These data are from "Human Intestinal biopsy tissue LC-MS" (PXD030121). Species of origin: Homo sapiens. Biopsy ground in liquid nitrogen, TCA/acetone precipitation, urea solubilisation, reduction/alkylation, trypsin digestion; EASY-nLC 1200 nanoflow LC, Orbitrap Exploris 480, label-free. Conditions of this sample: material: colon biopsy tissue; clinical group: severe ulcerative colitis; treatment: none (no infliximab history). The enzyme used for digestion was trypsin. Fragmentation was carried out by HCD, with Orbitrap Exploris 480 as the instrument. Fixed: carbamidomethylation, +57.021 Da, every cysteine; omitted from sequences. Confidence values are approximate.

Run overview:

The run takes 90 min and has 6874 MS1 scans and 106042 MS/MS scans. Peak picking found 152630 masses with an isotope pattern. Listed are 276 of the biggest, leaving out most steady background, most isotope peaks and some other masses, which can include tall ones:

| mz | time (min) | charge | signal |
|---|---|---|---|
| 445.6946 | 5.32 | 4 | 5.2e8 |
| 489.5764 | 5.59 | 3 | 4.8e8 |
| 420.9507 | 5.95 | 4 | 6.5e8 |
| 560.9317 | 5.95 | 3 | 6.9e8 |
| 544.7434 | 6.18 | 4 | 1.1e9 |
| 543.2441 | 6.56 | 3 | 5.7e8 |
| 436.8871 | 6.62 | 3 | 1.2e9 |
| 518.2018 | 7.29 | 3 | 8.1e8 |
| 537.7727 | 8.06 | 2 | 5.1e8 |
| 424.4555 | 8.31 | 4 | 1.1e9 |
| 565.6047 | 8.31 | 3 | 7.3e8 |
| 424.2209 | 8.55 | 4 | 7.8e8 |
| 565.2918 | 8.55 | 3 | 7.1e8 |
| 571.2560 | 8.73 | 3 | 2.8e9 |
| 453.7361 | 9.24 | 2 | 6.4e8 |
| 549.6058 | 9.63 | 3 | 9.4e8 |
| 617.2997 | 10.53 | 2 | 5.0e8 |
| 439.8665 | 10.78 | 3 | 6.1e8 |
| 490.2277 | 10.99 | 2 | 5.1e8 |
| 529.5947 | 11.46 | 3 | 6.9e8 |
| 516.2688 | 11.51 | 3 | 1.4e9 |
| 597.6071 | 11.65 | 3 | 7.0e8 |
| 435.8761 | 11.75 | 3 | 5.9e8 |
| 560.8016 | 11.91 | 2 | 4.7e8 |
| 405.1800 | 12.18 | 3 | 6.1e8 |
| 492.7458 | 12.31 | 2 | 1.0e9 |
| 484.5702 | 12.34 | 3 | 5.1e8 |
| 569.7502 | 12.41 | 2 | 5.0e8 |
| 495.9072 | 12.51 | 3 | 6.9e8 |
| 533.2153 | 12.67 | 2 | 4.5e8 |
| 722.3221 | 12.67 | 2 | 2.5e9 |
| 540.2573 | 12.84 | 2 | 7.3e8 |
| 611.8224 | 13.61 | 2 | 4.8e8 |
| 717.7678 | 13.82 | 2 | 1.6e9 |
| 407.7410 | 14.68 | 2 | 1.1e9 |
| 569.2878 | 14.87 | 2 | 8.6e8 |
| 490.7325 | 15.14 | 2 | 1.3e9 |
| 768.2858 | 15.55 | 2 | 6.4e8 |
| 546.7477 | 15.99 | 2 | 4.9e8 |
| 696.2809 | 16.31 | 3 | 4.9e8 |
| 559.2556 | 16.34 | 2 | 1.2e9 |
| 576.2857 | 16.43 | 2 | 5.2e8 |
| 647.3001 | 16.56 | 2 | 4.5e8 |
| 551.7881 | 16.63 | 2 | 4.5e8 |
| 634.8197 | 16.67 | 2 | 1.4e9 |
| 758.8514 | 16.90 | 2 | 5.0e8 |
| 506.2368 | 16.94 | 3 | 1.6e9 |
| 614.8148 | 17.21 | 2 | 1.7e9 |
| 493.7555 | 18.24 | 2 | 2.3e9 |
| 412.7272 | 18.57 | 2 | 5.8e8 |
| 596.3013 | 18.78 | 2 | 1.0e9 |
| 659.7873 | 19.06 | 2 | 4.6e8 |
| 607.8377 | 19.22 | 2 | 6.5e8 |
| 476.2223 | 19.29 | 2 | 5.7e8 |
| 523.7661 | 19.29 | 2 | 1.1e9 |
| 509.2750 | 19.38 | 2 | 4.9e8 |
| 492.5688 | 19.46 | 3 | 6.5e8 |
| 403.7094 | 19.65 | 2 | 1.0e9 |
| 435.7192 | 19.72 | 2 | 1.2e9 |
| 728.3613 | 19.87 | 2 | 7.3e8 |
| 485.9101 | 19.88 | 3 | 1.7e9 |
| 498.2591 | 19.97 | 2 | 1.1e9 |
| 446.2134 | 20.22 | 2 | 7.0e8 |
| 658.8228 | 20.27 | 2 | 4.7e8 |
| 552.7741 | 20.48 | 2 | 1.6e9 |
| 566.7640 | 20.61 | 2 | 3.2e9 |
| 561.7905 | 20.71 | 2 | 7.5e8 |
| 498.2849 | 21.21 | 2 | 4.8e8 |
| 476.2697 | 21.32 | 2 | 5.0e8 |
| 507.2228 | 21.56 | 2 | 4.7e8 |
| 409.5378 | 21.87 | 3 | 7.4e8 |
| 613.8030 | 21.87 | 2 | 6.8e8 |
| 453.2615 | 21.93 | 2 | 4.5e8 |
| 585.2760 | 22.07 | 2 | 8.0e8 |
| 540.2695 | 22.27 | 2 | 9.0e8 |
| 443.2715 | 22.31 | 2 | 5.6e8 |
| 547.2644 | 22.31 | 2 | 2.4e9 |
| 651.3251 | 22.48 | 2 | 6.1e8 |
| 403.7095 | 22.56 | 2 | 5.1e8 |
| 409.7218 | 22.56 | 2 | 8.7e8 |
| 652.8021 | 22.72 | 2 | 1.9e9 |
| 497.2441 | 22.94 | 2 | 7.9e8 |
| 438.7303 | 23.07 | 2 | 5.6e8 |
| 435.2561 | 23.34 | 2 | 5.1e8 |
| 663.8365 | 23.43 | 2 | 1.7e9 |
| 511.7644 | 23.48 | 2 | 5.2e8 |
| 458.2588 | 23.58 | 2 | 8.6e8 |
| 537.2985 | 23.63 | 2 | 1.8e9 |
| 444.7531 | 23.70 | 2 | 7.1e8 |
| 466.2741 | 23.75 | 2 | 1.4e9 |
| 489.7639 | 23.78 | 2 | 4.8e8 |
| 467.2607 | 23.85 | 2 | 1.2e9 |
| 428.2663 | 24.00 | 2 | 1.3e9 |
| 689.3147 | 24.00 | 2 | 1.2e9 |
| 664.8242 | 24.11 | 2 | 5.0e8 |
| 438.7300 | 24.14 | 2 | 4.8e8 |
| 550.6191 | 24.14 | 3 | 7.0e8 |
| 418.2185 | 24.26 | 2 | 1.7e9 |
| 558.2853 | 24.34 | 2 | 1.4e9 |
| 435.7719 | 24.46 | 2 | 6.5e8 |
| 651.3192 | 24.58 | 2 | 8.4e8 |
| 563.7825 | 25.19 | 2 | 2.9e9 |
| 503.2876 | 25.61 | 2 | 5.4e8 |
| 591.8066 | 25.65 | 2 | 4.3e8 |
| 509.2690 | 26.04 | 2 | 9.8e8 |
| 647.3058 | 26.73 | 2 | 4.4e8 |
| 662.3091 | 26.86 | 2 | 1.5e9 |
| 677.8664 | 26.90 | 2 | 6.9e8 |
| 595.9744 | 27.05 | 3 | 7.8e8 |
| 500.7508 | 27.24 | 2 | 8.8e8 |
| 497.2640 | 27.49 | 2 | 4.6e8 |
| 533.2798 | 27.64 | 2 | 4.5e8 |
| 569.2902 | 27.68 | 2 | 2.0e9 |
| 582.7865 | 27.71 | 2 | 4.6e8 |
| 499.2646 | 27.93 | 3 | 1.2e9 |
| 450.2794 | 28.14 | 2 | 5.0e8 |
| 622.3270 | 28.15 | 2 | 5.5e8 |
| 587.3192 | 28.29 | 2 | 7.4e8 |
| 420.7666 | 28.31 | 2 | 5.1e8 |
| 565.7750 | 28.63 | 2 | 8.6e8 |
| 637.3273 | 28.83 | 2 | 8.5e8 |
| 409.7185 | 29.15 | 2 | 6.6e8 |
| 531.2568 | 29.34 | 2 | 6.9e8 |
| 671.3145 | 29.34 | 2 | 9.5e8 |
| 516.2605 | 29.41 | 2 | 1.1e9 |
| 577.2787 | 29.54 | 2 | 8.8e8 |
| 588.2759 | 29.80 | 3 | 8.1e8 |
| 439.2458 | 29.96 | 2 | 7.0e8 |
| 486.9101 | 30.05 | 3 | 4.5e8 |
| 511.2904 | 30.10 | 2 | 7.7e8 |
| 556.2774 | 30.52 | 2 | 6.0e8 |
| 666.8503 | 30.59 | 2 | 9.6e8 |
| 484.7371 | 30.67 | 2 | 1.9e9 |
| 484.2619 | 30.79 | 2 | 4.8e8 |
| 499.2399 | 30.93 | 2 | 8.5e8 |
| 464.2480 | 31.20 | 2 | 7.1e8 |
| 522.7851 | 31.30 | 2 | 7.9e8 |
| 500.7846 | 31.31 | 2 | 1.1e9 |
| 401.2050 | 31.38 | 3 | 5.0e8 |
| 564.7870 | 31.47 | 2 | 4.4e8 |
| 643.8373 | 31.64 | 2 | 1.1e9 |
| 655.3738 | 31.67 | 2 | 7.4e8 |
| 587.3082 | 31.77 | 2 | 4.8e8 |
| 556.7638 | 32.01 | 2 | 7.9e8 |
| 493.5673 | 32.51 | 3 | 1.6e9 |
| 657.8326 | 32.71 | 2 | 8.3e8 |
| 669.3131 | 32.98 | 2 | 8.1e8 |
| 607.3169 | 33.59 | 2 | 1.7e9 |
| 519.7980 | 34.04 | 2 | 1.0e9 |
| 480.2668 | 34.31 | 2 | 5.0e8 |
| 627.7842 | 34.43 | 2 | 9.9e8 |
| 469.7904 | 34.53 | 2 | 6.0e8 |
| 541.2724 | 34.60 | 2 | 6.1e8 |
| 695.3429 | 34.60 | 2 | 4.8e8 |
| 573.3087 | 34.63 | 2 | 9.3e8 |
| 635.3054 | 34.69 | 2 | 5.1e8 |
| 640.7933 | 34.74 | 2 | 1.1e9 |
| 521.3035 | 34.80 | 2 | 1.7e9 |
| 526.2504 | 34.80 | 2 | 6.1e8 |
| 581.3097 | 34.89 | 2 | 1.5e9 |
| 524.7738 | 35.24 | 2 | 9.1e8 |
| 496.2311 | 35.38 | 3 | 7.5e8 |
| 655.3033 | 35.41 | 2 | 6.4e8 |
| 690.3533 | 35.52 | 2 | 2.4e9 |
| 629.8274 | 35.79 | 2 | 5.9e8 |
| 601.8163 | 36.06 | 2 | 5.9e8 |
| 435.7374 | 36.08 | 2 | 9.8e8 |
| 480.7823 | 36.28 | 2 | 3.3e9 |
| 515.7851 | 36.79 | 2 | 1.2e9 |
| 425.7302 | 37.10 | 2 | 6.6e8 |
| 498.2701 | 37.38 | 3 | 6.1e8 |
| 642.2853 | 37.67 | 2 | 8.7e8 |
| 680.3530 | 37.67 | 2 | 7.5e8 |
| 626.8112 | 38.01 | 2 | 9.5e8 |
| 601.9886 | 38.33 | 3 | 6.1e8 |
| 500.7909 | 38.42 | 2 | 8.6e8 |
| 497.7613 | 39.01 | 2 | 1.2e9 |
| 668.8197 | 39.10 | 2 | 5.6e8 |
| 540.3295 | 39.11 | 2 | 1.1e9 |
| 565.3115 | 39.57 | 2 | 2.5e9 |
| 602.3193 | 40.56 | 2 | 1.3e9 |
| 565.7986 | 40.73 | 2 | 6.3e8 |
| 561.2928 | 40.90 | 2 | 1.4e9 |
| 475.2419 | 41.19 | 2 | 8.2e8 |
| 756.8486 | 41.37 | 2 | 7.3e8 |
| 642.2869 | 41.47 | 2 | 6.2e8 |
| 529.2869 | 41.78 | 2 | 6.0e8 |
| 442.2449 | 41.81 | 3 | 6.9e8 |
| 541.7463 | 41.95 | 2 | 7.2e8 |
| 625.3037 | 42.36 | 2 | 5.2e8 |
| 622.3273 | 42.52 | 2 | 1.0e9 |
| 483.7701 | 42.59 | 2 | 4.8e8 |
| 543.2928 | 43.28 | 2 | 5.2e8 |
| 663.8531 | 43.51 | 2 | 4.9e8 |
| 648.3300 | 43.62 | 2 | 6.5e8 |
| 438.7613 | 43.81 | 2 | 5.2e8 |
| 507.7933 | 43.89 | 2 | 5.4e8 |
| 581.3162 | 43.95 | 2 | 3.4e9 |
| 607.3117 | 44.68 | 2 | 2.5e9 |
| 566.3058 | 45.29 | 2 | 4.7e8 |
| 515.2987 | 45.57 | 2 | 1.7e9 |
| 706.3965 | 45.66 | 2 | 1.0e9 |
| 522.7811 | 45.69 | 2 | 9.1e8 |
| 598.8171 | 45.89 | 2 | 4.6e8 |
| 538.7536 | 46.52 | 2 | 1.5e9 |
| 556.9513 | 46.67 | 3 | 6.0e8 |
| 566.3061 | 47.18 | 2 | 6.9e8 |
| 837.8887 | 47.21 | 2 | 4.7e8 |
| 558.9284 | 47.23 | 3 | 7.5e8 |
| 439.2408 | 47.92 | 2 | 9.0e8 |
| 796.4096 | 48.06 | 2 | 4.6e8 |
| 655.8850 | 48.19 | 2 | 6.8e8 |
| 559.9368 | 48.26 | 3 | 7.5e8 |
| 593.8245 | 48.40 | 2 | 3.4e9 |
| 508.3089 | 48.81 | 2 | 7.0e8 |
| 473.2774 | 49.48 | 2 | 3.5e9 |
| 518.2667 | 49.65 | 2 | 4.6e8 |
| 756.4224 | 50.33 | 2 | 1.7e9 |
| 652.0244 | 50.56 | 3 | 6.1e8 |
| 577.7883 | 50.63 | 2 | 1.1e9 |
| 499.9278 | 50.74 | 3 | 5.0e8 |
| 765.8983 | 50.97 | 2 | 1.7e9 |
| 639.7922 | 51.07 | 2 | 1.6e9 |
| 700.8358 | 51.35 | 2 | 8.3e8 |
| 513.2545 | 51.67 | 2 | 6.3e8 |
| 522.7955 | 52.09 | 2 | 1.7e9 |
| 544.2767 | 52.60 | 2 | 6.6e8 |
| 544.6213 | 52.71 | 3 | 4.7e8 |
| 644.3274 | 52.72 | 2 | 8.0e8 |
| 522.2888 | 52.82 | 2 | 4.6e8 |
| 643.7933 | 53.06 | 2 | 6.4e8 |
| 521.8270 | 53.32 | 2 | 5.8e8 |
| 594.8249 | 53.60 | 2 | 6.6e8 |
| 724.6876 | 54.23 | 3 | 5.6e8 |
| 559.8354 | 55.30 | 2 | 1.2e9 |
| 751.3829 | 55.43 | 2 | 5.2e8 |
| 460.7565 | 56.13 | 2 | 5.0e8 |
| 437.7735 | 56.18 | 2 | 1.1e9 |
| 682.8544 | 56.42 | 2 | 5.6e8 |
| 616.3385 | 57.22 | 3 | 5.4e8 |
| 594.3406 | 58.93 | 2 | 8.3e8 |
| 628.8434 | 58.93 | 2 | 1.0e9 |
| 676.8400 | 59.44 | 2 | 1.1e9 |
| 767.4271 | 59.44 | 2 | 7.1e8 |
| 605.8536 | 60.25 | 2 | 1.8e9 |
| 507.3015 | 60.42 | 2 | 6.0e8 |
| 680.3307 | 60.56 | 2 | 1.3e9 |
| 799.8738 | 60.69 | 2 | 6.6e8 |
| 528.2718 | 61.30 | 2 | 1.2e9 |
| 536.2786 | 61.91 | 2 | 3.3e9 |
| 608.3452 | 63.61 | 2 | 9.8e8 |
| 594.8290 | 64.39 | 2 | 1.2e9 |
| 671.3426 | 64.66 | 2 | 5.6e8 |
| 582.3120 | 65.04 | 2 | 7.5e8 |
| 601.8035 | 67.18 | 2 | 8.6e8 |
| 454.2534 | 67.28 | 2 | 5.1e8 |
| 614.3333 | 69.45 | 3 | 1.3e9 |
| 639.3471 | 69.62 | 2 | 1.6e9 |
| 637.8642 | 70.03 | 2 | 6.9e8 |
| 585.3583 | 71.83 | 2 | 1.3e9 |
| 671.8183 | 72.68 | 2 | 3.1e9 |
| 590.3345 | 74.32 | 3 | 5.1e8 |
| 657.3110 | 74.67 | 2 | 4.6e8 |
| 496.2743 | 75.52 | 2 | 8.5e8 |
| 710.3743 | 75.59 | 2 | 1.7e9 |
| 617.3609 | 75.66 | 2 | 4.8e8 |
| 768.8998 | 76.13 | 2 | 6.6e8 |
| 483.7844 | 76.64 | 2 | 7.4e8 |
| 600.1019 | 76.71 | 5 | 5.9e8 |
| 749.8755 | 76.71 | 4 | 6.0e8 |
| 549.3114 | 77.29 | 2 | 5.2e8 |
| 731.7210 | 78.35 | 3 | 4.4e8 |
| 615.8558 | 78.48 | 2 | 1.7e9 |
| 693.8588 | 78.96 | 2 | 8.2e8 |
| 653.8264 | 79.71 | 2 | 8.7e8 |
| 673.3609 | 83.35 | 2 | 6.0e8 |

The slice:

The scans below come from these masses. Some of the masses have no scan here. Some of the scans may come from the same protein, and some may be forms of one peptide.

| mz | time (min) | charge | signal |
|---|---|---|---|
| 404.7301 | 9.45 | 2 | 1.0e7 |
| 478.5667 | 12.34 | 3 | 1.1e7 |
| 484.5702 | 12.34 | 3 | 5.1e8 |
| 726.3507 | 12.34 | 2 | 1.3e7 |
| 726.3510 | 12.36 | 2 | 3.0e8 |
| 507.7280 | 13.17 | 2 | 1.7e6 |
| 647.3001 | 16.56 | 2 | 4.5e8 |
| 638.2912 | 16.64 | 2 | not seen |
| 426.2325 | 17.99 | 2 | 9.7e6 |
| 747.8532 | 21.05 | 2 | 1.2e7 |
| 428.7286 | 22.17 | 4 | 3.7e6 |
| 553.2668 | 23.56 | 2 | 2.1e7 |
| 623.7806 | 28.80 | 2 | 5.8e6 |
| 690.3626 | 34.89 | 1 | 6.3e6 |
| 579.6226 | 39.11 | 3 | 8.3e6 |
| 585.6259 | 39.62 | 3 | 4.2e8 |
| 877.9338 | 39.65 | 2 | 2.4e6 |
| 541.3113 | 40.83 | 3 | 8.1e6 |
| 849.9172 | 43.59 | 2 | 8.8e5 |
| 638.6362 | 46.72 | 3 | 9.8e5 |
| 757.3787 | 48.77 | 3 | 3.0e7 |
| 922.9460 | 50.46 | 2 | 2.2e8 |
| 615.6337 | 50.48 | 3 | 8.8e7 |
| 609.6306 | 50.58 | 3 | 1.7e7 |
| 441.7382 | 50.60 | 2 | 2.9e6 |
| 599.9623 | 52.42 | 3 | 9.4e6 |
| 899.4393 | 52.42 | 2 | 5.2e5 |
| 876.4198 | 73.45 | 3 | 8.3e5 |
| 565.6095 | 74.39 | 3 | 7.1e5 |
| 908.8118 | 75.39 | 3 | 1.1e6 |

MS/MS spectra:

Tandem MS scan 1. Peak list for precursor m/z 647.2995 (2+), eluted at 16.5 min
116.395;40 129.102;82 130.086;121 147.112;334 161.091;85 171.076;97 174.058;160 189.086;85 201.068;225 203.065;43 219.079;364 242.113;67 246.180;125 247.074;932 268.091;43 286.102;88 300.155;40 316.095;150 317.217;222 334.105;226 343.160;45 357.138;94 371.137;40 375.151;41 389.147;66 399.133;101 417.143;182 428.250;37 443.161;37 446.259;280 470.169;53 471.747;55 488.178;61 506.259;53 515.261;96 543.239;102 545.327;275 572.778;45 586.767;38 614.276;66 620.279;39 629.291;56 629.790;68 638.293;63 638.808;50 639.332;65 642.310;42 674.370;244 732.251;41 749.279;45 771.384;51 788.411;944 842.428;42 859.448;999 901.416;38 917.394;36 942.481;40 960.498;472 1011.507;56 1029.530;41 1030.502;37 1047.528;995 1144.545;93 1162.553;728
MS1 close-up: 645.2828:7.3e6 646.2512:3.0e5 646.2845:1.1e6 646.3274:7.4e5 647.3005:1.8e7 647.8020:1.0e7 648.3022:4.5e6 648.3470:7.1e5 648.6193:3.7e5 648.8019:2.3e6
Shortlist:
  MDSTANEVEAVK | near certain
Identified fragments: y1 (147.112), y2 (246.180), y3 (317.217), y4 (446.259), y5 (545.327), y6 (674.370), y7 (788.411), y8 (859.448), y9 (960.498), y10 (1047.528), y11 (1162.553), b2 (247.074), b3 (334.105), b7 (749.279), y1-18 (129.102), y1-17 (130.086), y4-18 (428.250), y7-17 (771.384), y8-17 (842.428), y9-18 (942.481), y9-18^2 (471.747), y10-17 (1030.502), y10-18^2 (515.261), y11-18 (1144.545), y11-18^2 (572.778), b3-18 (316.095), b4-18 (417.143), b5-18 (488.178), b7-17 (732.251), a2 (219.079), precursor-18^2 (638.293), internal ST-28 (161.091), internal ST-18 (171.076), internal ST (189.086), internal DS (203.065), internal VEA (300.155), internal NEV (343.160), internal DSTA (375.151)

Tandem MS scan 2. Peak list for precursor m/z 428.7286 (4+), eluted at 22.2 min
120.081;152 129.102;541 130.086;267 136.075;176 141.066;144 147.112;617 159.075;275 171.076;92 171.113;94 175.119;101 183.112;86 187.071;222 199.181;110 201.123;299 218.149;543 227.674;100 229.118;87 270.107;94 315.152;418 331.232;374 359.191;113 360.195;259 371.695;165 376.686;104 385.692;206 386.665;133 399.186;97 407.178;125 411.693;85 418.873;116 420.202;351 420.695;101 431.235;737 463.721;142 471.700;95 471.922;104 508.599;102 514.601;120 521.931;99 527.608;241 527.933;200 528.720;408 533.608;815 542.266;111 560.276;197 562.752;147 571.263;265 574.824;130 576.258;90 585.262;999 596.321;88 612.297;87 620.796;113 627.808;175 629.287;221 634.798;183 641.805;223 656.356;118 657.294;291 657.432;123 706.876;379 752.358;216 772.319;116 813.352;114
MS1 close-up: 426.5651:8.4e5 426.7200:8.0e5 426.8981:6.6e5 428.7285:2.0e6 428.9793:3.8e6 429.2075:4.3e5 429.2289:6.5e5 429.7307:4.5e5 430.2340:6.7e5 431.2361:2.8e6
Shortlist:
  LGETYKD[Dehydrated]HENIVIAK | likely
  LGETYKDHE[Dehydrated]NIVIAK | long shot
These differ only in where the modification sits.
Identified fragments (top candidate): y1 (147.112), y2 (218.149), y3 (331.232), y6 (657.432), y10^2 (574.824), y11^2 (656.356), y12^2 (706.876), y13^3 (514.601), y14^3 (533.608), b2 (171.113), b8^2 (463.721), b10^2 (585.262), b11^2 (641.805), y1-18 (129.102), y1-17 (130.086), y2-17 (201.123), b10-18^2 (576.258), imm(Y) (136.075)

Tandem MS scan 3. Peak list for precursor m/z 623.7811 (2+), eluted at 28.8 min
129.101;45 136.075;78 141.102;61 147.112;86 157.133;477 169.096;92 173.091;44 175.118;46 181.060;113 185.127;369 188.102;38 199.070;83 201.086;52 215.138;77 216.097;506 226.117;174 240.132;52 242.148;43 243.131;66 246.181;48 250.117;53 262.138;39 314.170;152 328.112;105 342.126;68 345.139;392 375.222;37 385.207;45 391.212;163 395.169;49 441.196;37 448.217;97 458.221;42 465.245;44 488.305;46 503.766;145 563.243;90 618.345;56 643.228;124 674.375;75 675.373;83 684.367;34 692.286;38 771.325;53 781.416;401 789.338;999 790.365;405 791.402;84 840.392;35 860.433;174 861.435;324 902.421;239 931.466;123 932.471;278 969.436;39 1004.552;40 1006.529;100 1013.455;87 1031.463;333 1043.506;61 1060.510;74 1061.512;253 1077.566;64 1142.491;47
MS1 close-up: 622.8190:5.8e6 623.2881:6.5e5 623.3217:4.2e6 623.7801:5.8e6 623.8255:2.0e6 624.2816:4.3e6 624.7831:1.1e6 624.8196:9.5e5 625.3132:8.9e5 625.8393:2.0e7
Shortlist:
  SQELPEDWDK | near certain
Identified fragments: y1 (147.112), y2 (262.138), y3 (448.217), y4 (563.243), y5 (692.286), y6 (789.338), y6^2 (395.169), y7 (902.421), y8 (1031.463), b2 (216.097), b3 (345.139), b4 (458.221), y1-18 (129.101), y6-18 (771.325), y8-18 (1013.455), y9-17 (1142.491), b2-17 (199.070), b3-17 (328.112), b4-17 (441.196), a2 (188.102), internal PED (342.126), internal PEDWD (643.228)

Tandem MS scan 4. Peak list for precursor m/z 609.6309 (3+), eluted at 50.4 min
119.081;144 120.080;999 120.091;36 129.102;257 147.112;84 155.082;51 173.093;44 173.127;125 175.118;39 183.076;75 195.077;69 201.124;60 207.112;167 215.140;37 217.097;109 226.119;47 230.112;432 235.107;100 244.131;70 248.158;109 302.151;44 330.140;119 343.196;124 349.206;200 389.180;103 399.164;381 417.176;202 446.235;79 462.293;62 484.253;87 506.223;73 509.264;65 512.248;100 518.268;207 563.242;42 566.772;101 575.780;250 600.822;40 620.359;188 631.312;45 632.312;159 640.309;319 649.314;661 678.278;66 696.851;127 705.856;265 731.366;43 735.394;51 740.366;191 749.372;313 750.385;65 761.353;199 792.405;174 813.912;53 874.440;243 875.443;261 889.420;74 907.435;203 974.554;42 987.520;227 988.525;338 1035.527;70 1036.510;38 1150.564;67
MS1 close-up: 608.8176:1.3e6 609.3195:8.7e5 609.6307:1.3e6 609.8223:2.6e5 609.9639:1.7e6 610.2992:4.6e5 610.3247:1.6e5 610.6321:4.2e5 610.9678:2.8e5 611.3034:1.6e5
Shortlist:
  EAFS[Dehydrated]LFDKDGDGTITTK | likely
  E[Dehydrated]AFSLFDKDGDGTITTK | long shot
These differ only in where the modification sits.
Identified fragments (top candidate): y1 (147.112), y2 (248.158), y3 (349.206), y4 (462.293), y6 (620.359), y8 (792.405), y9 (907.435), y10 (1035.527), y10^2 (518.268), y11 (1150.564), y11^2 (575.780), y12^2 (649.314), y13^2 (705.856), y14^2 (740.366), b4 (417.176), y1-18 (129.102), y9-18 (889.420), y10-18^2 (509.264), y11-18^2 (566.772), y12-18^2 (640.309), y13-18^2 (696.851), y14-18^2 (731.366), b2-18 (183.076), b3-18 (330.140), b4-18 (399.164), b5-18 (512.248), a2 (173.093), a4 (389.180), internal TI (215.140), internal FS[Dehydrated] (217.097), internal FDKD (506.223), imm(F) (120.080)

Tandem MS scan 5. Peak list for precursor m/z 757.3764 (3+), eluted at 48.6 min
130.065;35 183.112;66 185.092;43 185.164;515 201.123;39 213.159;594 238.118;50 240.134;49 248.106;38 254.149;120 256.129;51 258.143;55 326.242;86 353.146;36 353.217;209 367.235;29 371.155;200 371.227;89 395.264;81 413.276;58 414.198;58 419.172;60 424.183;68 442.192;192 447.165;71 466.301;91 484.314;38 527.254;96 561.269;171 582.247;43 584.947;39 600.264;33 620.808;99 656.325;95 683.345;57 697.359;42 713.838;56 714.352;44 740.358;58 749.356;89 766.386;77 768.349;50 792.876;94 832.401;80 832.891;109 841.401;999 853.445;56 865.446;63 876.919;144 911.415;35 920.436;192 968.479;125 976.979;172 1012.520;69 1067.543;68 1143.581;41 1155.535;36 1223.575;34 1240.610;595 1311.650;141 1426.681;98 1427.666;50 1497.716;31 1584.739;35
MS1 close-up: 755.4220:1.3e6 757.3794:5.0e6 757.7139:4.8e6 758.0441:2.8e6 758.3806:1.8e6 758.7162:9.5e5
Shortlist: unidentified

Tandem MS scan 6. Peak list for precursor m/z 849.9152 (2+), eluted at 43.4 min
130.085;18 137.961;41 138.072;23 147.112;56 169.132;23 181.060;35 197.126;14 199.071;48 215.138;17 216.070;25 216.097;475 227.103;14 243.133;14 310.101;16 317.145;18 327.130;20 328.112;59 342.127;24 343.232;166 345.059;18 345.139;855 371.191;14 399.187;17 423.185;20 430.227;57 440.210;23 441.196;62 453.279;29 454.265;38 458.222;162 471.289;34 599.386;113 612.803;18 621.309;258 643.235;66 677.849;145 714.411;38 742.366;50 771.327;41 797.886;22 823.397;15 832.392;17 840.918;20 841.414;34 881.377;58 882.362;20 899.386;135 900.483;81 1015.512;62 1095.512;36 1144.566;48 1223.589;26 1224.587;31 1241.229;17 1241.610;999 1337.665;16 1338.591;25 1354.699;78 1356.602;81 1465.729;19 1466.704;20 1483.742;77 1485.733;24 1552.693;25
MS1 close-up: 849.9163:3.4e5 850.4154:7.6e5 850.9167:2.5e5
Compared with scan 3, the neutral mass is about 452.27 Da heavier. Recurring here: scan 3's b2, b3, b4 and y1. Moved by the same mass: that scan's y2 to 714.411 (y6 here), y3 to 900.483 (y7 here), y4 to 1015.512 (y8 here), y5 to 1144.566 (y9 here), y6 to 1241.610 (y10 here).
Shortlist:
  SQELPEDWDKQPVK | near certain
Identified fragments: y1 (147.112), y3 (343.232), y4 (471.289), y5 (599.386), y6 (714.411), y7 (900.483), y8 (1015.512), y9 (1144.566), y10 (1241.610), y10^2 (621.309), y11 (1354.699), y11^2 (677.849), y12 (1483.742), y12^2 (742.366), b2 (216.097), b3 (345.139), b4 (458.222), b11 (1356.602), y1-17 (130.085), y4-18 (453.279), y4-17 (454.265), y10-18 (1223.589), y10-17 (1224.587), y10-17^2 (612.803), y11-17 (1337.665), y12-18 (1465.729), y12-17 (1466.704), y13-17^2 (797.886), b2-17 (199.071), b3-18 (327.130), b3-17 (328.112), b4-18 (440.210), b4-17 (441.196), b11-18 (1338.591), a3 (317.145), a4 (430.227), precursor-18^2 (840.918), internal PV-28 (169.132), internal PV (197.126), internal EL-28 (215.138), internal PE (227.103), internal EL (243.133), internal PED (342.127), internal QEL (371.191), internal PEDWD (643.235), internal PEDWDK (771.327), precursor-18^2 13C (841.414)

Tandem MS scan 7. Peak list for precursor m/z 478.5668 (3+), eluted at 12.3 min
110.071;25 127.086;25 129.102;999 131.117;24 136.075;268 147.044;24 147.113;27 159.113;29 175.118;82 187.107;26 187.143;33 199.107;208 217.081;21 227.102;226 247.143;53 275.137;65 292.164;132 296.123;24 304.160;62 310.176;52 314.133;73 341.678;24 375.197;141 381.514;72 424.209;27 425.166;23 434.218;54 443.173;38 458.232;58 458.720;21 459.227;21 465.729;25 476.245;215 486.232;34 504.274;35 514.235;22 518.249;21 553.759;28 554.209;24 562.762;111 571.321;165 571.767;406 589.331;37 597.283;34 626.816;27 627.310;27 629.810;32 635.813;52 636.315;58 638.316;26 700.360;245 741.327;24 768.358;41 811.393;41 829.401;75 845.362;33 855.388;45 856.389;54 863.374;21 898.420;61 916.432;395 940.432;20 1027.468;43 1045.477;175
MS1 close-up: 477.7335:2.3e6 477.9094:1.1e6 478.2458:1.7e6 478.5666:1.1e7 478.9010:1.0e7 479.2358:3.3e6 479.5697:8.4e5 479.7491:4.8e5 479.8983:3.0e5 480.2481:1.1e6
Shortlist:
  YKPESEE[Dehydrated]LTAER | toss-up
  YKPESEELT[Dehydrated]AER | long shot
These differ only in where the modification sits.
Identified fragments (top candidate): y1 (175.118), y2 (304.160), y3 (375.197), y4 (476.245), y5 (589.331), y6 (700.360), y7 (829.401), y8 (916.432), y8^2 (458.720), y9 (1045.477), y10^2 (571.767), y10^3 (381.514), y11^2 (635.813), y11^3 (424.209), b2 (292.164), b7 (845.362), y4-18 (458.232), y5-18 (571.321), y6-18^2 (341.678), y7-18 (811.393), y8-18 (898.420), y9-18 (1027.468), y9-18^2 (514.235), y10-18^2 (562.762), b2-17 (275.137), b8-18 (940.432), internal PE-28 (199.107), internal ES (217.081), internal PE (227.102), internal PES-18 (296.123), internal PES (314.133), internal PESE (443.173), internal PESEE[Dehydrated] (554.209), imm(Y) (136.075), y8^2 13C (459.227), y11^2 13C (636.315)

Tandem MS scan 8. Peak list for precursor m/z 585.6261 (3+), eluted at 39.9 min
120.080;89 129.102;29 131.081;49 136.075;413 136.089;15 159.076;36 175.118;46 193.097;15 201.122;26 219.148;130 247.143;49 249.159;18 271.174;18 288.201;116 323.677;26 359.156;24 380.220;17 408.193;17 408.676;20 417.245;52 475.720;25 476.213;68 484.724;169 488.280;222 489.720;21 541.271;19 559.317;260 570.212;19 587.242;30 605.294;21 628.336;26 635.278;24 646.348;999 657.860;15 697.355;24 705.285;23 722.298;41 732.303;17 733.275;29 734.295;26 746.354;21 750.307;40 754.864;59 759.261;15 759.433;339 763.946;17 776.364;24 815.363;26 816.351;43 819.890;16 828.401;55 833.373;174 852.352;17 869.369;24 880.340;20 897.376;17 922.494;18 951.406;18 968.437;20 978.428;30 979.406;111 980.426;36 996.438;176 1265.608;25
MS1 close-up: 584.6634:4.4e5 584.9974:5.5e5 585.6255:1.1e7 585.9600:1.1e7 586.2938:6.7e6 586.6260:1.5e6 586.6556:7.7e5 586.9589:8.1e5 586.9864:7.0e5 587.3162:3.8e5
Shortlist:
  VFDKDGNGYISAAELR | near certain
Identified fragments: y1 (175.118), y2 (288.201), y3 (417.245), y4 (488.280), y5 (559.317), y6 (646.348), y6^2 (323.677), y7 (759.433), y7^2 (380.220), y8 (922.494), y12 (1265.608), y13^2 (697.355), y14^2 (754.864), y15^2 (828.401), b2 (247.143), b5 (605.294), b8 (833.373), b9 (996.438), y2-17 (271.174), y6-18 (628.336), y14-17^2 (746.354), y15-17^2 (819.890), b8-18 (815.363), b8-17 (816.351), b8-17^2 (408.676), b9-18 (978.428), b9-17 (979.406), b9-18^2 (489.720), a2 (219.148), a9 (968.437), internal SA-28 (131.081), internal SA (159.076), internal IS (201.122), internal DKD (359.156), imm(F) (120.080), imm(Y) (136.075)

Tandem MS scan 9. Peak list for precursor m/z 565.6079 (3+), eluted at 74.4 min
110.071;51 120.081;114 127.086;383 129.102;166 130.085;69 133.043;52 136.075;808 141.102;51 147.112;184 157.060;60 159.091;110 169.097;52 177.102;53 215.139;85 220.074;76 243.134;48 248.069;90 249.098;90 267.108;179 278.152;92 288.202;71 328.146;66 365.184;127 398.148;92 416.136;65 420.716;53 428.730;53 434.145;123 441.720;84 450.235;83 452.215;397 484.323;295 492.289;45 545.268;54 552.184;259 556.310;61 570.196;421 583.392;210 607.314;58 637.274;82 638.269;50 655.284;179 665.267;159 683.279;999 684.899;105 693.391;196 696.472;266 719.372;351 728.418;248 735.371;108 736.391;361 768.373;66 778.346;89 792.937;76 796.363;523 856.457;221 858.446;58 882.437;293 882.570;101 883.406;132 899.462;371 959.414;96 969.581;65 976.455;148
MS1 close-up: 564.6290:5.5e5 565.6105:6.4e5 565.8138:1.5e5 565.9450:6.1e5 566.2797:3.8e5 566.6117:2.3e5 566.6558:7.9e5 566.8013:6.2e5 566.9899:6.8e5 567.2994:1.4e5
Shortlist:
  EHMGDILYK[Carbamyl]LSSMK | very likely
Identified fragments: y1 (147.112), y2 (278.152), y3 (365.184), y4 (452.215), y7 (899.462), y7^2 (450.235), b2 (267.108), b3 (398.148), b5 (570.196), b6 (683.279), b7 (796.363), y1-18 (129.102), y1-17 (130.085), y6-17 (719.372), y7-17 (882.437), y7-17^2 (441.720), b2-18 (249.098), b5-18 (552.184), b6-18 (665.267), b7-18 (778.346), a6 (655.284), a7 (768.373), imm(H) (110.071), imm(Y) (136.075)

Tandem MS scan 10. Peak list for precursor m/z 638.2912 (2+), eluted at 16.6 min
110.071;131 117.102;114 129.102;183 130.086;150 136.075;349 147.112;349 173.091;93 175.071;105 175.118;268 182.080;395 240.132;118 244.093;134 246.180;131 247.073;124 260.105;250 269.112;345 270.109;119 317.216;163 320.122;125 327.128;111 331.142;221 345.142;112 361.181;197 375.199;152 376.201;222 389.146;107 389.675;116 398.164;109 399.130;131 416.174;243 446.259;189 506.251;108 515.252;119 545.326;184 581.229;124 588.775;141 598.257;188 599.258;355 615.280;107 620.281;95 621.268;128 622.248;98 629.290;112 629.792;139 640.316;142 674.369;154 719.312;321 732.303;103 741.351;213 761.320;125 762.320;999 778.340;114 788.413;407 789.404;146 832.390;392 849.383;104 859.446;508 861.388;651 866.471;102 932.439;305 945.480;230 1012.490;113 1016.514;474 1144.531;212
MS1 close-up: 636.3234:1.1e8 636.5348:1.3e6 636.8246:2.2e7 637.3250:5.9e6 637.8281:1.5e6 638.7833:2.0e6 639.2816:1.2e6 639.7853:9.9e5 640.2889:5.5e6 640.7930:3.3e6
Against scan 1, the neutral mass is about 18.02 Da lighter. Recurring here: scan 1's y1, y2, y3, y4, y5, y6, y7 and y8. Shifted by that mass: that scan's y11 to 1144.531.
Shortlist:
  MDST[Dehydrated]ANEVEAVK | toss-up
  MDS[Dehydrated]TANEVEAVK | long shot
These differ only in where the modification sits.
Identified fragments (top candidate): y1 (147.112), y2 (246.180), y3 (317.216), y4 (446.259), y5 (545.326), y6 (674.369), y7 (788.413), y8 (859.446), y11 (1144.531), b2 (247.073), y1-18 (129.102), y1-17 (130.086), y10-17 (1012.490), y10-18^2 (506.251), b4-18 (399.130), precursor-18^2 (629.290), internal T[Dehydrated]ANE (398.164), precursor-18^2 13C (629.792)

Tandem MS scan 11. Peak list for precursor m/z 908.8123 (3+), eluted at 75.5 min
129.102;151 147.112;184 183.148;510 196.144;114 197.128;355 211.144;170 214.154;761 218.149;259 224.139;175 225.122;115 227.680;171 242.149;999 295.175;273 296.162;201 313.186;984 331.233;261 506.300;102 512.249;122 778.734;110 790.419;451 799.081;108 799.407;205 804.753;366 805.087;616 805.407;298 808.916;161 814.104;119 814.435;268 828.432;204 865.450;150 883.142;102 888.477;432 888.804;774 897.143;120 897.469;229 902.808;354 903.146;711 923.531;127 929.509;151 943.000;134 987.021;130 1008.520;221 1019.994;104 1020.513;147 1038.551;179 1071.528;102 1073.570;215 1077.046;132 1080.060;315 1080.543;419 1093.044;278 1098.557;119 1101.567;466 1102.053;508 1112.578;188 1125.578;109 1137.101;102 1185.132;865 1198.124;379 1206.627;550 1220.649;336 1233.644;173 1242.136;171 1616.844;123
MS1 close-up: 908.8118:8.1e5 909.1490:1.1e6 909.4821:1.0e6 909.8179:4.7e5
Shortlist:
  QLAPIWDK[Carbamyl]LGETYKDHENIVIAK | likely
Identified fragments: y1 (147.112), y2 (218.149), y3 (331.233), y8 (923.531), y9 (1038.551), y14^2 (808.916), y15^2 (865.450), y17^2 (1008.520), y18^2 (1101.567), y20^2 (1206.627), y20^3 (804.753), y21^2 (1242.136), y21^3 (828.432), b2 (242.149), b3 (313.186), y1-18 (129.102), y18-17^2 (1093.044), y20-17^2 (1198.124), y21-17^2 (1233.644), b2-18 (224.139), b2-17 (225.122), b3-18 (295.175), b3-17 (296.162), b5-17 (506.300), a2 (214.154), precursor-18^3 (902.808), precursor-17^3 (903.146), internal PI-28 (183.148), internal PI (211.144), internal PIWD (512.249), y20^3 13C (805.087)

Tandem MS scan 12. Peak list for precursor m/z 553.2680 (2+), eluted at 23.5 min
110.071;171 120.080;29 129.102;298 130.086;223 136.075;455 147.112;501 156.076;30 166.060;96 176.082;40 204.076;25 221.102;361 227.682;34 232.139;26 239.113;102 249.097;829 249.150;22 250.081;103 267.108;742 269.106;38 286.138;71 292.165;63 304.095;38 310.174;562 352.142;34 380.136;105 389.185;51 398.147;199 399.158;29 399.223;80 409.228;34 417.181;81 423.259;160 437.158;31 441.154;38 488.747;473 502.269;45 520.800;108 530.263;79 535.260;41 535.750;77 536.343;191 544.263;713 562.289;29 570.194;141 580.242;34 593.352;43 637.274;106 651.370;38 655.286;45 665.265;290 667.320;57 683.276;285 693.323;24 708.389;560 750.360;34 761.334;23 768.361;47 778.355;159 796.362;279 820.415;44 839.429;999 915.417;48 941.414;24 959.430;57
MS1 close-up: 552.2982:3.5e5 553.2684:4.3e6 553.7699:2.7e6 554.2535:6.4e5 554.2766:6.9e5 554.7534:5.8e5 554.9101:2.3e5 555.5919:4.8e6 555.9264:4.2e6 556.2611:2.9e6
Compared with scan 9, the neutral mass is about 589.28 Da lighter. Shared peaks include that scan's b2, b3, b5, b6, b7 and y1. Moved by the same mass: that scan's y7 to 310.174 (y2 here).
Shortlist:
  EHMGDILYK | near certain
Identified fragments: y1 (147.112), y2 (310.174), y3 (423.259), y4 (536.343), y5 (651.370), y6 (708.389), y7 (839.429), y8^2 (488.747), b2 (267.108), b3 (398.147), b5 (570.194), b6 (683.276), b7 (796.362), b8 (959.430), y1-18 (129.102), y1-17 (130.086), y2-18 (292.165), b2-18 (249.097), b3-18 (380.136), b4-18 (437.158), b6-18 (665.265), b7-18 (778.355), b8-18 (941.414), a2 (239.113), a6 (655.286), precursor-18^2 (544.263), internal HM (269.106), internal GDI (286.138), internal MGD (304.095), internal GDIL (399.223), internal MGDI (417.181), internal HMGD (441.154), imm(H) (110.071), imm(Y) (136.075)

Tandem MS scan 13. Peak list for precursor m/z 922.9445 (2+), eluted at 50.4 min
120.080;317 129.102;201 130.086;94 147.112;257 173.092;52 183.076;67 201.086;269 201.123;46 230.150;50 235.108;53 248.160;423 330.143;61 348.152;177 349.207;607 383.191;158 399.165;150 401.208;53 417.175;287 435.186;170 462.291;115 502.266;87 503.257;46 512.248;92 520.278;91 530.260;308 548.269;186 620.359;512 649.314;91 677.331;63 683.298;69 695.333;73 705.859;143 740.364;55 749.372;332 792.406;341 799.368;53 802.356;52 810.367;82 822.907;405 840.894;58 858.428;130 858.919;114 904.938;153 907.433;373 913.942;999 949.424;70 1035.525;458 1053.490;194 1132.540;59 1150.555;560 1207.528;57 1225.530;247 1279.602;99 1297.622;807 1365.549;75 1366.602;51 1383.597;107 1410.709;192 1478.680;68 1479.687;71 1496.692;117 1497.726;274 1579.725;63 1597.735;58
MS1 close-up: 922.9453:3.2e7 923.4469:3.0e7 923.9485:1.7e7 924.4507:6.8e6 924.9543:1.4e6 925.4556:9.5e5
Shortlist:
  EAFSLFDKDGDGTITTK | near certain
Identified fragments: y1 (147.112), y2 (248.160), y3 (349.207), y4 (462.291), y6 (620.359), y8 (792.406), y9 (907.433), y10 (1035.525), y11 (1150.555), y12 (1297.622), y12^2 (649.314), y13 (1410.709), y13^2 (705.859), y14 (1497.726), y14^2 (749.372), y15^2 (822.907), y16^2 (858.428), b2 (201.086), b3 (348.152), b4 (435.186), b5 (548.269), b6 (695.333), b7 (810.367), b9 (1053.490), b11 (1225.530), b13 (1383.597), b14 (1496.692), b15 (1597.735), b15^2 (799.368), y1-18 (129.102), y1-17 (130.086), y2-18 (230.150), y11-18 (1132.540), y12-18 (1279.602), y14-18^2 (740.364), b2-18 (183.076), b3-18 (330.143), b4-18 (417.175), b5-18 (530.260), b6-18 (677.331), b11-18 (1207.528), b13-18^2 (683.298), b14-18 (1478.680), b15-18 (1579.725), b16-18^2 (840.894), a2 (173.092), a5 (520.278), precursor-18^2 (913.942), internal SL (201.123), internal FS (235.108), imm(F) (120.080), b14-18 13C (1479.687)

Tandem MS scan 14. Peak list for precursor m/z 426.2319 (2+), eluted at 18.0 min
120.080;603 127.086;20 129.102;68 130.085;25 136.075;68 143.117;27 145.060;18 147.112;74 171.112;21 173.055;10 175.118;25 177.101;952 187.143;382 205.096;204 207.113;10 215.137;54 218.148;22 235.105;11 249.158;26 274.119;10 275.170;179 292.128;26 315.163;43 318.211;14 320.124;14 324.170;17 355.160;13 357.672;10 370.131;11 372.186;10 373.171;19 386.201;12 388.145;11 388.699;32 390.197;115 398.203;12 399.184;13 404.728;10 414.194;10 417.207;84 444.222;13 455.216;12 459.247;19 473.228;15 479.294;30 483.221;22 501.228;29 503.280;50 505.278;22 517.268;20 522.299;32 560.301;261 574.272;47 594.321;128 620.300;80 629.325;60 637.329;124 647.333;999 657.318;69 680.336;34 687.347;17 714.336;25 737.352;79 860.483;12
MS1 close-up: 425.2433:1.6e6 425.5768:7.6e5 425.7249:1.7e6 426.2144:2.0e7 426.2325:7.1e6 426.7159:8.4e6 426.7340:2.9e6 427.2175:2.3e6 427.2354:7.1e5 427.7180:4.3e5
Shortlist:
  TLDGFK[Carbamyl]K | toss-up
Identified fragments: y1 (147.112), y2 (318.211), y4 (522.299), y5 (637.329), b2 (215.137), y1-18 (129.102), y1-17 (130.085), y4-17 (505.278), y5-17 (620.300), b6-18 (687.347), a2 (187.143), internal DGF (320.124), imm(F) (120.080)

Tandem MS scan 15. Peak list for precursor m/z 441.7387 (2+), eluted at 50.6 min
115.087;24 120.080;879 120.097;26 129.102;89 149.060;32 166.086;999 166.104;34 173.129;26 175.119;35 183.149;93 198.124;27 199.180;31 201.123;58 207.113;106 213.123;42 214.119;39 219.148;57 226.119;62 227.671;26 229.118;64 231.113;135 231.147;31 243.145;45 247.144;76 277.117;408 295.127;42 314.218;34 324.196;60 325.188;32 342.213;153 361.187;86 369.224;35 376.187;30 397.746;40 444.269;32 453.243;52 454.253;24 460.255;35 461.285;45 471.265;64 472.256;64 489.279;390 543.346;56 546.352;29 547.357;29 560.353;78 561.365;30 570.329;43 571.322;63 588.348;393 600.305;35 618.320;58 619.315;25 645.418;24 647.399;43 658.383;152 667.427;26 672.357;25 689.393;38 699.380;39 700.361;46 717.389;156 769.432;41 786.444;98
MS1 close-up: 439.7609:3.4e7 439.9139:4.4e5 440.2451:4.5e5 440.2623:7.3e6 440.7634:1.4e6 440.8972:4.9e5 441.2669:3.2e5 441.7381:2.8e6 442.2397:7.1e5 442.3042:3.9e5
Shortlist:
  KNVFVEF | near certain
Identified fragments: y1 (166.086), y2 (295.127), b2 (243.145), b3 (342.213), b4 (489.279), b5 (588.348), b6 (717.389), y2-18 (277.117), y3-18 (376.187), b2-17 (226.119), b3-17 (325.188), b4-18 (471.265), b4-17 (472.256), b5-17 (571.322), b6-18 (699.380), b6-17 (700.361), a3 (314.218), a4 (461.285), a5 (560.353), a6 (689.393), internal VE-28 (201.123), internal NV (214.119), internal VF-28 (219.148), internal VE (229.118), internal VF (247.144), internal NVF (361.187), internal NVFV (460.255), imm(F) (120.080)

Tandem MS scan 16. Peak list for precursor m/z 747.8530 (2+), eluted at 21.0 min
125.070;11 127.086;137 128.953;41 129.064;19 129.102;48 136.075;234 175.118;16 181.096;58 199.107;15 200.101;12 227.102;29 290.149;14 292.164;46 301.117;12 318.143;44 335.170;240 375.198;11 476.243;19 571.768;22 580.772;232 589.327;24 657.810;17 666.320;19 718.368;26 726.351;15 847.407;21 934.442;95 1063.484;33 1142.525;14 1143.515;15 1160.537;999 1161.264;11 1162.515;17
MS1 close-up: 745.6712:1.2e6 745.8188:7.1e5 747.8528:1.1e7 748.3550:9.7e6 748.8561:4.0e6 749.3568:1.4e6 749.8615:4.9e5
Shortlist:
  YK[Carbamyl]PESEELTAER | very likely
Identified fragments: y1 (175.118), y3 (375.198), y4 (476.243), y5 (589.327), y6 (718.368), y7 (847.407), y8 (934.442), y9 (1063.484), y10 (1160.537), y10^2 (580.772), y11^2 (666.320), b2 (335.170), y10-18 (1142.525), y10-17 (1143.515), y10-18^2 (571.768), y11-17^2 (657.810), b2-17 (318.143), internal PE-28 (199.107), internal PE (227.102), imm(Y) (136.075)

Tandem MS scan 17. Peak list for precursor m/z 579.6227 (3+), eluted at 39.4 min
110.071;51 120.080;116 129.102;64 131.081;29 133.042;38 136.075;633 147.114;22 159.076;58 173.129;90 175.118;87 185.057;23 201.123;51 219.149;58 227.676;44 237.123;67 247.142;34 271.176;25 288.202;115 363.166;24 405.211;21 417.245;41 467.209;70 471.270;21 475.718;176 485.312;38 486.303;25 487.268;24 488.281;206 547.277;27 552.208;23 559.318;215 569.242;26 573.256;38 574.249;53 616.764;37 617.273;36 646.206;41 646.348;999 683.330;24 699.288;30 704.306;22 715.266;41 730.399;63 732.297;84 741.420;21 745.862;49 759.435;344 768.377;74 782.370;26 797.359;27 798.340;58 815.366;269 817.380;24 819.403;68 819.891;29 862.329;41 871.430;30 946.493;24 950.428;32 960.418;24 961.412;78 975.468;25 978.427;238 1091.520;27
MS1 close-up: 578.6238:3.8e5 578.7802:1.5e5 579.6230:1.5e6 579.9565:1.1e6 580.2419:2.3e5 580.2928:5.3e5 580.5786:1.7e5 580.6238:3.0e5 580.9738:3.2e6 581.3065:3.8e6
Shortlist:
  VFD[Dehydrated]KDGNGYISAAELR | toss-up
  VFDKD[Dehydrated]GNGYISAAELR | toss-up
These differ only in where the modification sits.
Identified fragments (top candidate): y1 (175.118), y2 (288.202), y3 (417.245), y4 (488.281), y5 (559.318), y6 (646.348), y7 (759.435), y10^2 (547.277), y14^2 (745.862), y15^2 (819.403), b2 (247.142), b8 (815.366), b9 (978.427), b10 (1091.520), y2-17 (271.176), y7-18 (741.420), b8-18 (797.359), b8-17 (798.340), b9-18 (960.418), b9-17 (961.412), a2 (219.149), a9 (950.428), internal SA-28 (131.081), internal SA (159.076), internal IS-28 (173.129), internal IS (201.123), imm(F) (120.080), imm(Y) (136.075)

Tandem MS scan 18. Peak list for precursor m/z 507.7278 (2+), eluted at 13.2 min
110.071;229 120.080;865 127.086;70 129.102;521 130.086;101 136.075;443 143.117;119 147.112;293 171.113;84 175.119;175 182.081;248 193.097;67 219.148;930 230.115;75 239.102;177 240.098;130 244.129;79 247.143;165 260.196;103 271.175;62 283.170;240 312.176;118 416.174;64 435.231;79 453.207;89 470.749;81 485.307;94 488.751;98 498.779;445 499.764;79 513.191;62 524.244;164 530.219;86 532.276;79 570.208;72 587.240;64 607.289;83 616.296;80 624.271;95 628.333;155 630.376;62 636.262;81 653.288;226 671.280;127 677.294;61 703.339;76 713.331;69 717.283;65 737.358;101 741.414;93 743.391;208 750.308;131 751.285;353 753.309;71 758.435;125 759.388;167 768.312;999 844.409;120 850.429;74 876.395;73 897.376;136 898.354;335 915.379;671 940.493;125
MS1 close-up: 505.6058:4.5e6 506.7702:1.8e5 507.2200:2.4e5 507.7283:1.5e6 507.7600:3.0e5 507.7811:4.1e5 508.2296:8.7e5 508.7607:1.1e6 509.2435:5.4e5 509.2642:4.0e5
Shortlist:
  VFDKDGNGY | near certain
Identified fragments: y1 (182.081), y2 (239.102), y6 (653.288), y7 (768.312), y8 (915.379), b2 (247.143), y6-17 (636.262), y7-18 (750.308), y7-17 (751.285), y8-18 (897.376), y8-17 (898.354), a2 (219.148), internal DK (244.129), internal DKDG (416.174), imm(F) (120.080), imm(Y) (136.075)

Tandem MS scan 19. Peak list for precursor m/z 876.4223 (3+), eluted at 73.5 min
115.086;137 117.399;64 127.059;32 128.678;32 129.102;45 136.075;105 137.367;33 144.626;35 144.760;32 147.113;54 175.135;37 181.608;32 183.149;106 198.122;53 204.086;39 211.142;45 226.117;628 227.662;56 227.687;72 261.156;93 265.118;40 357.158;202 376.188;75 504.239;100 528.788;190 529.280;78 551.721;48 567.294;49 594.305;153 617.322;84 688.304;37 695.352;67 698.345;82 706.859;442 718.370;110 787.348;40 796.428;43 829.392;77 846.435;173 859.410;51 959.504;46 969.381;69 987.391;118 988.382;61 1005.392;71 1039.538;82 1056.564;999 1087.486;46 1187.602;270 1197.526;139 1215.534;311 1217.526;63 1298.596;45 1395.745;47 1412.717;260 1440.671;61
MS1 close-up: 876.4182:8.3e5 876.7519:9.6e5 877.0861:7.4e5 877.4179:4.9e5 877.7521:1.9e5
Shortlist:
  YTYGQSSMSPLPQMPIQTLQDNK | very likely
Identified fragments: y1 (147.113), y2 (261.156), y3 (376.188), y4 (504.239), y5 (617.322), y6 (718.370), y7 (846.435), y8 (959.504), y9 (1056.564), y9^2 (528.788), y10 (1187.602), y10^2 (594.305), y12 (1412.717), y12^2 (706.859), b2 (265.118), b9 (1005.392), b11 (1215.534), y1-18 (129.102), y7-17 (829.392), y9-17 (1039.538), y12-17^2 (698.345), b9-18 (987.391), b9-17 (988.382), b11-18 (1197.526), internal PL-28 (183.149), internal PQ-28 (198.122), internal PL (211.142), internal PQ (226.117), internal PQM (357.158), internal PLPQM (567.294), internal PQMPIQ (695.352), imm(Y) (136.075)

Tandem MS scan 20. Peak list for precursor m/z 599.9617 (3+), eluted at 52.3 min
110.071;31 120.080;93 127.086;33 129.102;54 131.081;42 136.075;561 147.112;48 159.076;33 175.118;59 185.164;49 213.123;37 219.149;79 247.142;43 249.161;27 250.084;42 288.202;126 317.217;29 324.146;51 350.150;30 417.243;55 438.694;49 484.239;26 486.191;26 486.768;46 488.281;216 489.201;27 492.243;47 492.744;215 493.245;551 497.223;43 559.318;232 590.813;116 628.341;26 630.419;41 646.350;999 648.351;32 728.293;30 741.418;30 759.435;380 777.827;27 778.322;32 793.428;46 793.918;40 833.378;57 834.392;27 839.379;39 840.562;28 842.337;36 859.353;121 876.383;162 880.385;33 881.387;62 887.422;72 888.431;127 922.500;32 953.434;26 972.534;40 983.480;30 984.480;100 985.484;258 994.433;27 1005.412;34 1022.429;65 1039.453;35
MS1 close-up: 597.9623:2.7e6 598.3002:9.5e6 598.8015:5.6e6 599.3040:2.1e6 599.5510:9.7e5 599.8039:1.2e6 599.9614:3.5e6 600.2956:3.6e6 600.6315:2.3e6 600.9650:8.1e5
Compared with scan 8, the neutral mass is about 43.01 Da heavier. Recurring here: that scan's y1, y2, y3, y4, y5, y6, y7 and y8. Moved by the same mass: that scan's b8 to 876.383, b9 to 1039.453.
Shortlist:
  VFDK[Carbamyl]DGNGYISAAELR | very likely
Identified fragments: y1 (175.118), y2 (288.202), y3 (417.243), y4 (488.281), y5 (559.318), y6 (646.350), y7 (759.435), y8 (922.500), b2 (247.142), b8 (876.383), b8^2 (438.694), b9 (1039.453), y6-18 (628.341), y7-18 (741.418), b8-17 (859.353), a2 (219.149), internal SA-28 (131.081), internal SA (159.076), imm(F) (120.080), imm(Y) (136.075)

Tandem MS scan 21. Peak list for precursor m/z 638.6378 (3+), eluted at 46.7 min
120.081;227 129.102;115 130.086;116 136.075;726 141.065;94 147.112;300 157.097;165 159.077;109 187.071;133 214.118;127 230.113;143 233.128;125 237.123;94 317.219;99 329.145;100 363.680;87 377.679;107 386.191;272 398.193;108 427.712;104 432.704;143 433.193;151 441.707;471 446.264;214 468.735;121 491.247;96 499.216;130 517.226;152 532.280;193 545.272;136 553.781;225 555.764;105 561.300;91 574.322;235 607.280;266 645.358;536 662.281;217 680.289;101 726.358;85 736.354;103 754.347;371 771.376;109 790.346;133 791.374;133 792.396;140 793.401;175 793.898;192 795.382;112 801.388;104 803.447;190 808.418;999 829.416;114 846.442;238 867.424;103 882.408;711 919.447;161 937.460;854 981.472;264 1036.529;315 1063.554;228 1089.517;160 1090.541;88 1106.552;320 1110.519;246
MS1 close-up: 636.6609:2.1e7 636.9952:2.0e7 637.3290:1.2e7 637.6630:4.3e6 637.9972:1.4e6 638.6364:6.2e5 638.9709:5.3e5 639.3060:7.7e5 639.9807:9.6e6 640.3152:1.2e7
Shortlist:
  ADTQTYQPYNK[Carbamyl]DWIK | very likely
Identified fragments: y1 (147.112), y4 (561.300), y6 (846.442), y8 (1106.552), y8^2 (553.781), b2 (187.071), b5 (517.226), b6 (680.289), y1-18 (129.102), y1-17 (130.086), y6-17 (829.416), y8-17 (1089.517), y8-17^2 (545.272), b5-18 (499.216), b6-18 (662.281), b7-18 (790.346), a2 (159.077), imm(Y) (136.075)

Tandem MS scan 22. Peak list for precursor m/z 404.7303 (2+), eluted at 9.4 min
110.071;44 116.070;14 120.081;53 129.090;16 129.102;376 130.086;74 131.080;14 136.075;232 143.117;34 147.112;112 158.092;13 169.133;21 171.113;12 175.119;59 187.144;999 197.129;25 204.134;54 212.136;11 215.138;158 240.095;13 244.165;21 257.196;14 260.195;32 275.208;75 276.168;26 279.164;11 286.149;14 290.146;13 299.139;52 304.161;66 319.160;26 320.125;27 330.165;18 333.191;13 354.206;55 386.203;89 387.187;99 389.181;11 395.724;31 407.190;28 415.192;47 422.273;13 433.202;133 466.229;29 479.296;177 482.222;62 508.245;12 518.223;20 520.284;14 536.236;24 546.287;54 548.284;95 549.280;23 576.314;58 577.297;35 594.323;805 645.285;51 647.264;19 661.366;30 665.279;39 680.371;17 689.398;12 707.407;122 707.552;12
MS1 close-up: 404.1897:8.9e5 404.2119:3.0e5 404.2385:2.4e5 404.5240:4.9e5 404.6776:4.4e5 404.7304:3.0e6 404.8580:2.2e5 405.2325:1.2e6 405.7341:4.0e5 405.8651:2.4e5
Shortlist:
  TLDGFKK | near certain
Identified fragments: y1 (147.112), y2 (275.208), y3 (422.273), y4 (479.296), y5 (594.323), y6 (707.407), y6^2 (354.206), b2 (215.138), b3 (330.165), b4 (387.187), y1-18 (129.102), y1-17 (130.086), y2-18 (257.196), y5-18 (576.314), y5-17 (577.297), y6-18 (689.398), b2-18 (197.129), a2 (187.144), precursor-18^2 (395.724), internal FK (276.168), internal DGF (320.125), internal GFK (333.191), imm(F) (120.081)

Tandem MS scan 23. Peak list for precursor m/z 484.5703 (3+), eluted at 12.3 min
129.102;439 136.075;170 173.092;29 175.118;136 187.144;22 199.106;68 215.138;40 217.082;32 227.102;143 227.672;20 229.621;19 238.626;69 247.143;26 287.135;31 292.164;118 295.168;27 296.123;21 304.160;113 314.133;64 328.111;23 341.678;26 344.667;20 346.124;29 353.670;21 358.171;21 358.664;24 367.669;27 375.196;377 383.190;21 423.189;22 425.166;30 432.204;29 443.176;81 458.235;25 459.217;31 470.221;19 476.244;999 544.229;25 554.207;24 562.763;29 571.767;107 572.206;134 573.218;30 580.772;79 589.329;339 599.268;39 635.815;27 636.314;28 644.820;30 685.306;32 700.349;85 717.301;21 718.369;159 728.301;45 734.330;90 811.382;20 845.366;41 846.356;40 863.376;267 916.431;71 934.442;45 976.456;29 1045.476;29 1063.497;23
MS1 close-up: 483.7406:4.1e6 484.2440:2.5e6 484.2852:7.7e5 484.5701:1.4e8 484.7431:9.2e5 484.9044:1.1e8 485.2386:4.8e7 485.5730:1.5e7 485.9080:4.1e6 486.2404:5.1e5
Relative to scan 16, this peptide measures about 43.00 Da lighter. Shared peaks include scan 16's y1, y3, y4, y5, y6, y8 and y10^2. Shifted by that mass, divided by the ion's charge: scan 16's b2 to 292.164, y11^2 to 644.820.
Shortlist:
  YKPESEELTAER | near certain
Identified fragments: y1 (175.118), y2 (304.160), y3 (375.196), y4 (476.244), y4^2 (238.626), y5 (589.329), y5^2 (295.168), y6 (718.369), y8 (934.442), y10^2 (580.772), y11^2 (644.820), b2 (292.164), b6 (734.330), b6^2 (367.669), b7 (863.376), b8 (976.456), y2-17 (287.135), y3-17 (358.171), y4-18 (458.235), y4-17 (459.217), y4-18^2 (229.621), y8-18 (916.431), y9-18 (1045.476), y10-18^2 (571.767), y11-18^2 (635.815), b6-17 (717.301), b6-18^2 (358.664), b7-18 (845.366), b7-17 (846.356), b7-18^2 (423.189), internal TA (173.092), internal LT-28 (187.144), internal PE-28 (199.106), internal LT (215.138), internal ES (217.082), internal PE (227.102), internal PES-18 (296.123), internal PES (314.133), internal ESE-18 (328.111), internal ESE (346.124), internal PESE (443.176), internal PESEEL (685.306), imm(Y) (136.075), y11-18^2 13C (636.314)

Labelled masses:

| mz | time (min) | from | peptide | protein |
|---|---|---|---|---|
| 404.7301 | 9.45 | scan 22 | TLDGFKK | P4HB |
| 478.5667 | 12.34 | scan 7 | YKPESEE[Dehydrated]LTAER (only a guess) | P4HB, if the peptide is right |
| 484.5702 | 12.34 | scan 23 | YKPESEELTAER | P4HB |
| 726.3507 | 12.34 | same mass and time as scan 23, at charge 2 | YKPESEELTAER | P4HB |
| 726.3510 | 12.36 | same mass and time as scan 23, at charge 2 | YKPESEELTAER | P4HB |
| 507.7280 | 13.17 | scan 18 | VFDKDGNGY | CALM1 |
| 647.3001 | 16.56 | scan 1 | MDSTANEVEAVK | P4HB |
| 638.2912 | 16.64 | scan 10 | MDST[Dehydrated]ANEVEAVK (site uncertain) | P4HB |
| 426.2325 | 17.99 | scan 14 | TLDGFK[Carbamyl]K (uncertain) | P4HB, if the peptide is right |
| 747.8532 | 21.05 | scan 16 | YK[Carbamyl]PESEELTAER | P4HB |
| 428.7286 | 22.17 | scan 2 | LGETYKD[Dehydrated]HENIVIAK (site uncertain) | P4HB |
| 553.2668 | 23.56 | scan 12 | EHMGDILYK | ATP6V1A |
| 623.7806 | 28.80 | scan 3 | SQELPEDWDK | P4HB |
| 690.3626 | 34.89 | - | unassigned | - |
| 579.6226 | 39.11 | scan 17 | VFD[Dehydrated]KDGNGYISAAELR (site uncertain) | CALM1 |
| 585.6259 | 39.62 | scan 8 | VFDKDGNGYISAAELR | CALM1 |
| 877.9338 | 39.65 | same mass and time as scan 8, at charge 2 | VFDKDGNGYISAAELR | CALM1 |
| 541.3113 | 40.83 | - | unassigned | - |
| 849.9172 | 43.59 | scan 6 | SQELPEDWDKQPVK | P4HB |
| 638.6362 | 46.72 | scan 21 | ADTQTYQPYNK[Carbamyl]DWIK | ERH |
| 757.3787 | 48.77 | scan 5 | unassigned | - |
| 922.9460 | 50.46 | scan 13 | EAFSLFDKDGDGTITTK | CALM1 |
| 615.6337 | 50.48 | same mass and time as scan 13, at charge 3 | EAFSLFDKDGDGTITTK | CALM1 |
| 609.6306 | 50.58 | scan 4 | EAFS[Dehydrated]LFDKDGDGTITTK (site uncertain) | CALM1 |
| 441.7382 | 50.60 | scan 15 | KNVFVEF | P4HB |
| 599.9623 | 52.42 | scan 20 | VFDK[Carbamyl]DGNGYISAAELR | CALM1 |
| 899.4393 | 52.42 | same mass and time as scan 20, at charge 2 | VFDK[Carbamyl]DGNGYISAAELR | CALM1 |
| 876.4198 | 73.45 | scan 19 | YTYGQSSMSPLPQMPIQTLQDNK | FOXO1 |
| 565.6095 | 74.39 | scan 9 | EHMGDILYK[Carbamyl]LSSMK | ATP6V1A |
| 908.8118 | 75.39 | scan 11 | QLAPIWDK[Carbamyl]LGETYKDHENIVIAK (uncertain) | P4HB, if the peptide is right |

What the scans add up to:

- Scans 1, 2, 3, 6, 10, 15, 16, 22 and 23: 7 peptides of Protein disulfide-isomerase (P4HB, P07237). These scans cover residues 327-338, 357-370, 386-392, 410-436 and 462-468 of its 508 residues. Scans 7, 11 and 14 may belong here too.
- Scans 4, 8, 13, 17, 18 and 20: 3 peptides of Calmodulin-1 (CALM1, P0DP23). These scans cover residues 15-31 and 92-107 of its 149 residues.
- Scans 9 and 12: 2 peptides of V-type proton ATPase catalytic subunit A (ATP6V1A, P38606). These scans cover residues 572-585 of its 617 residues.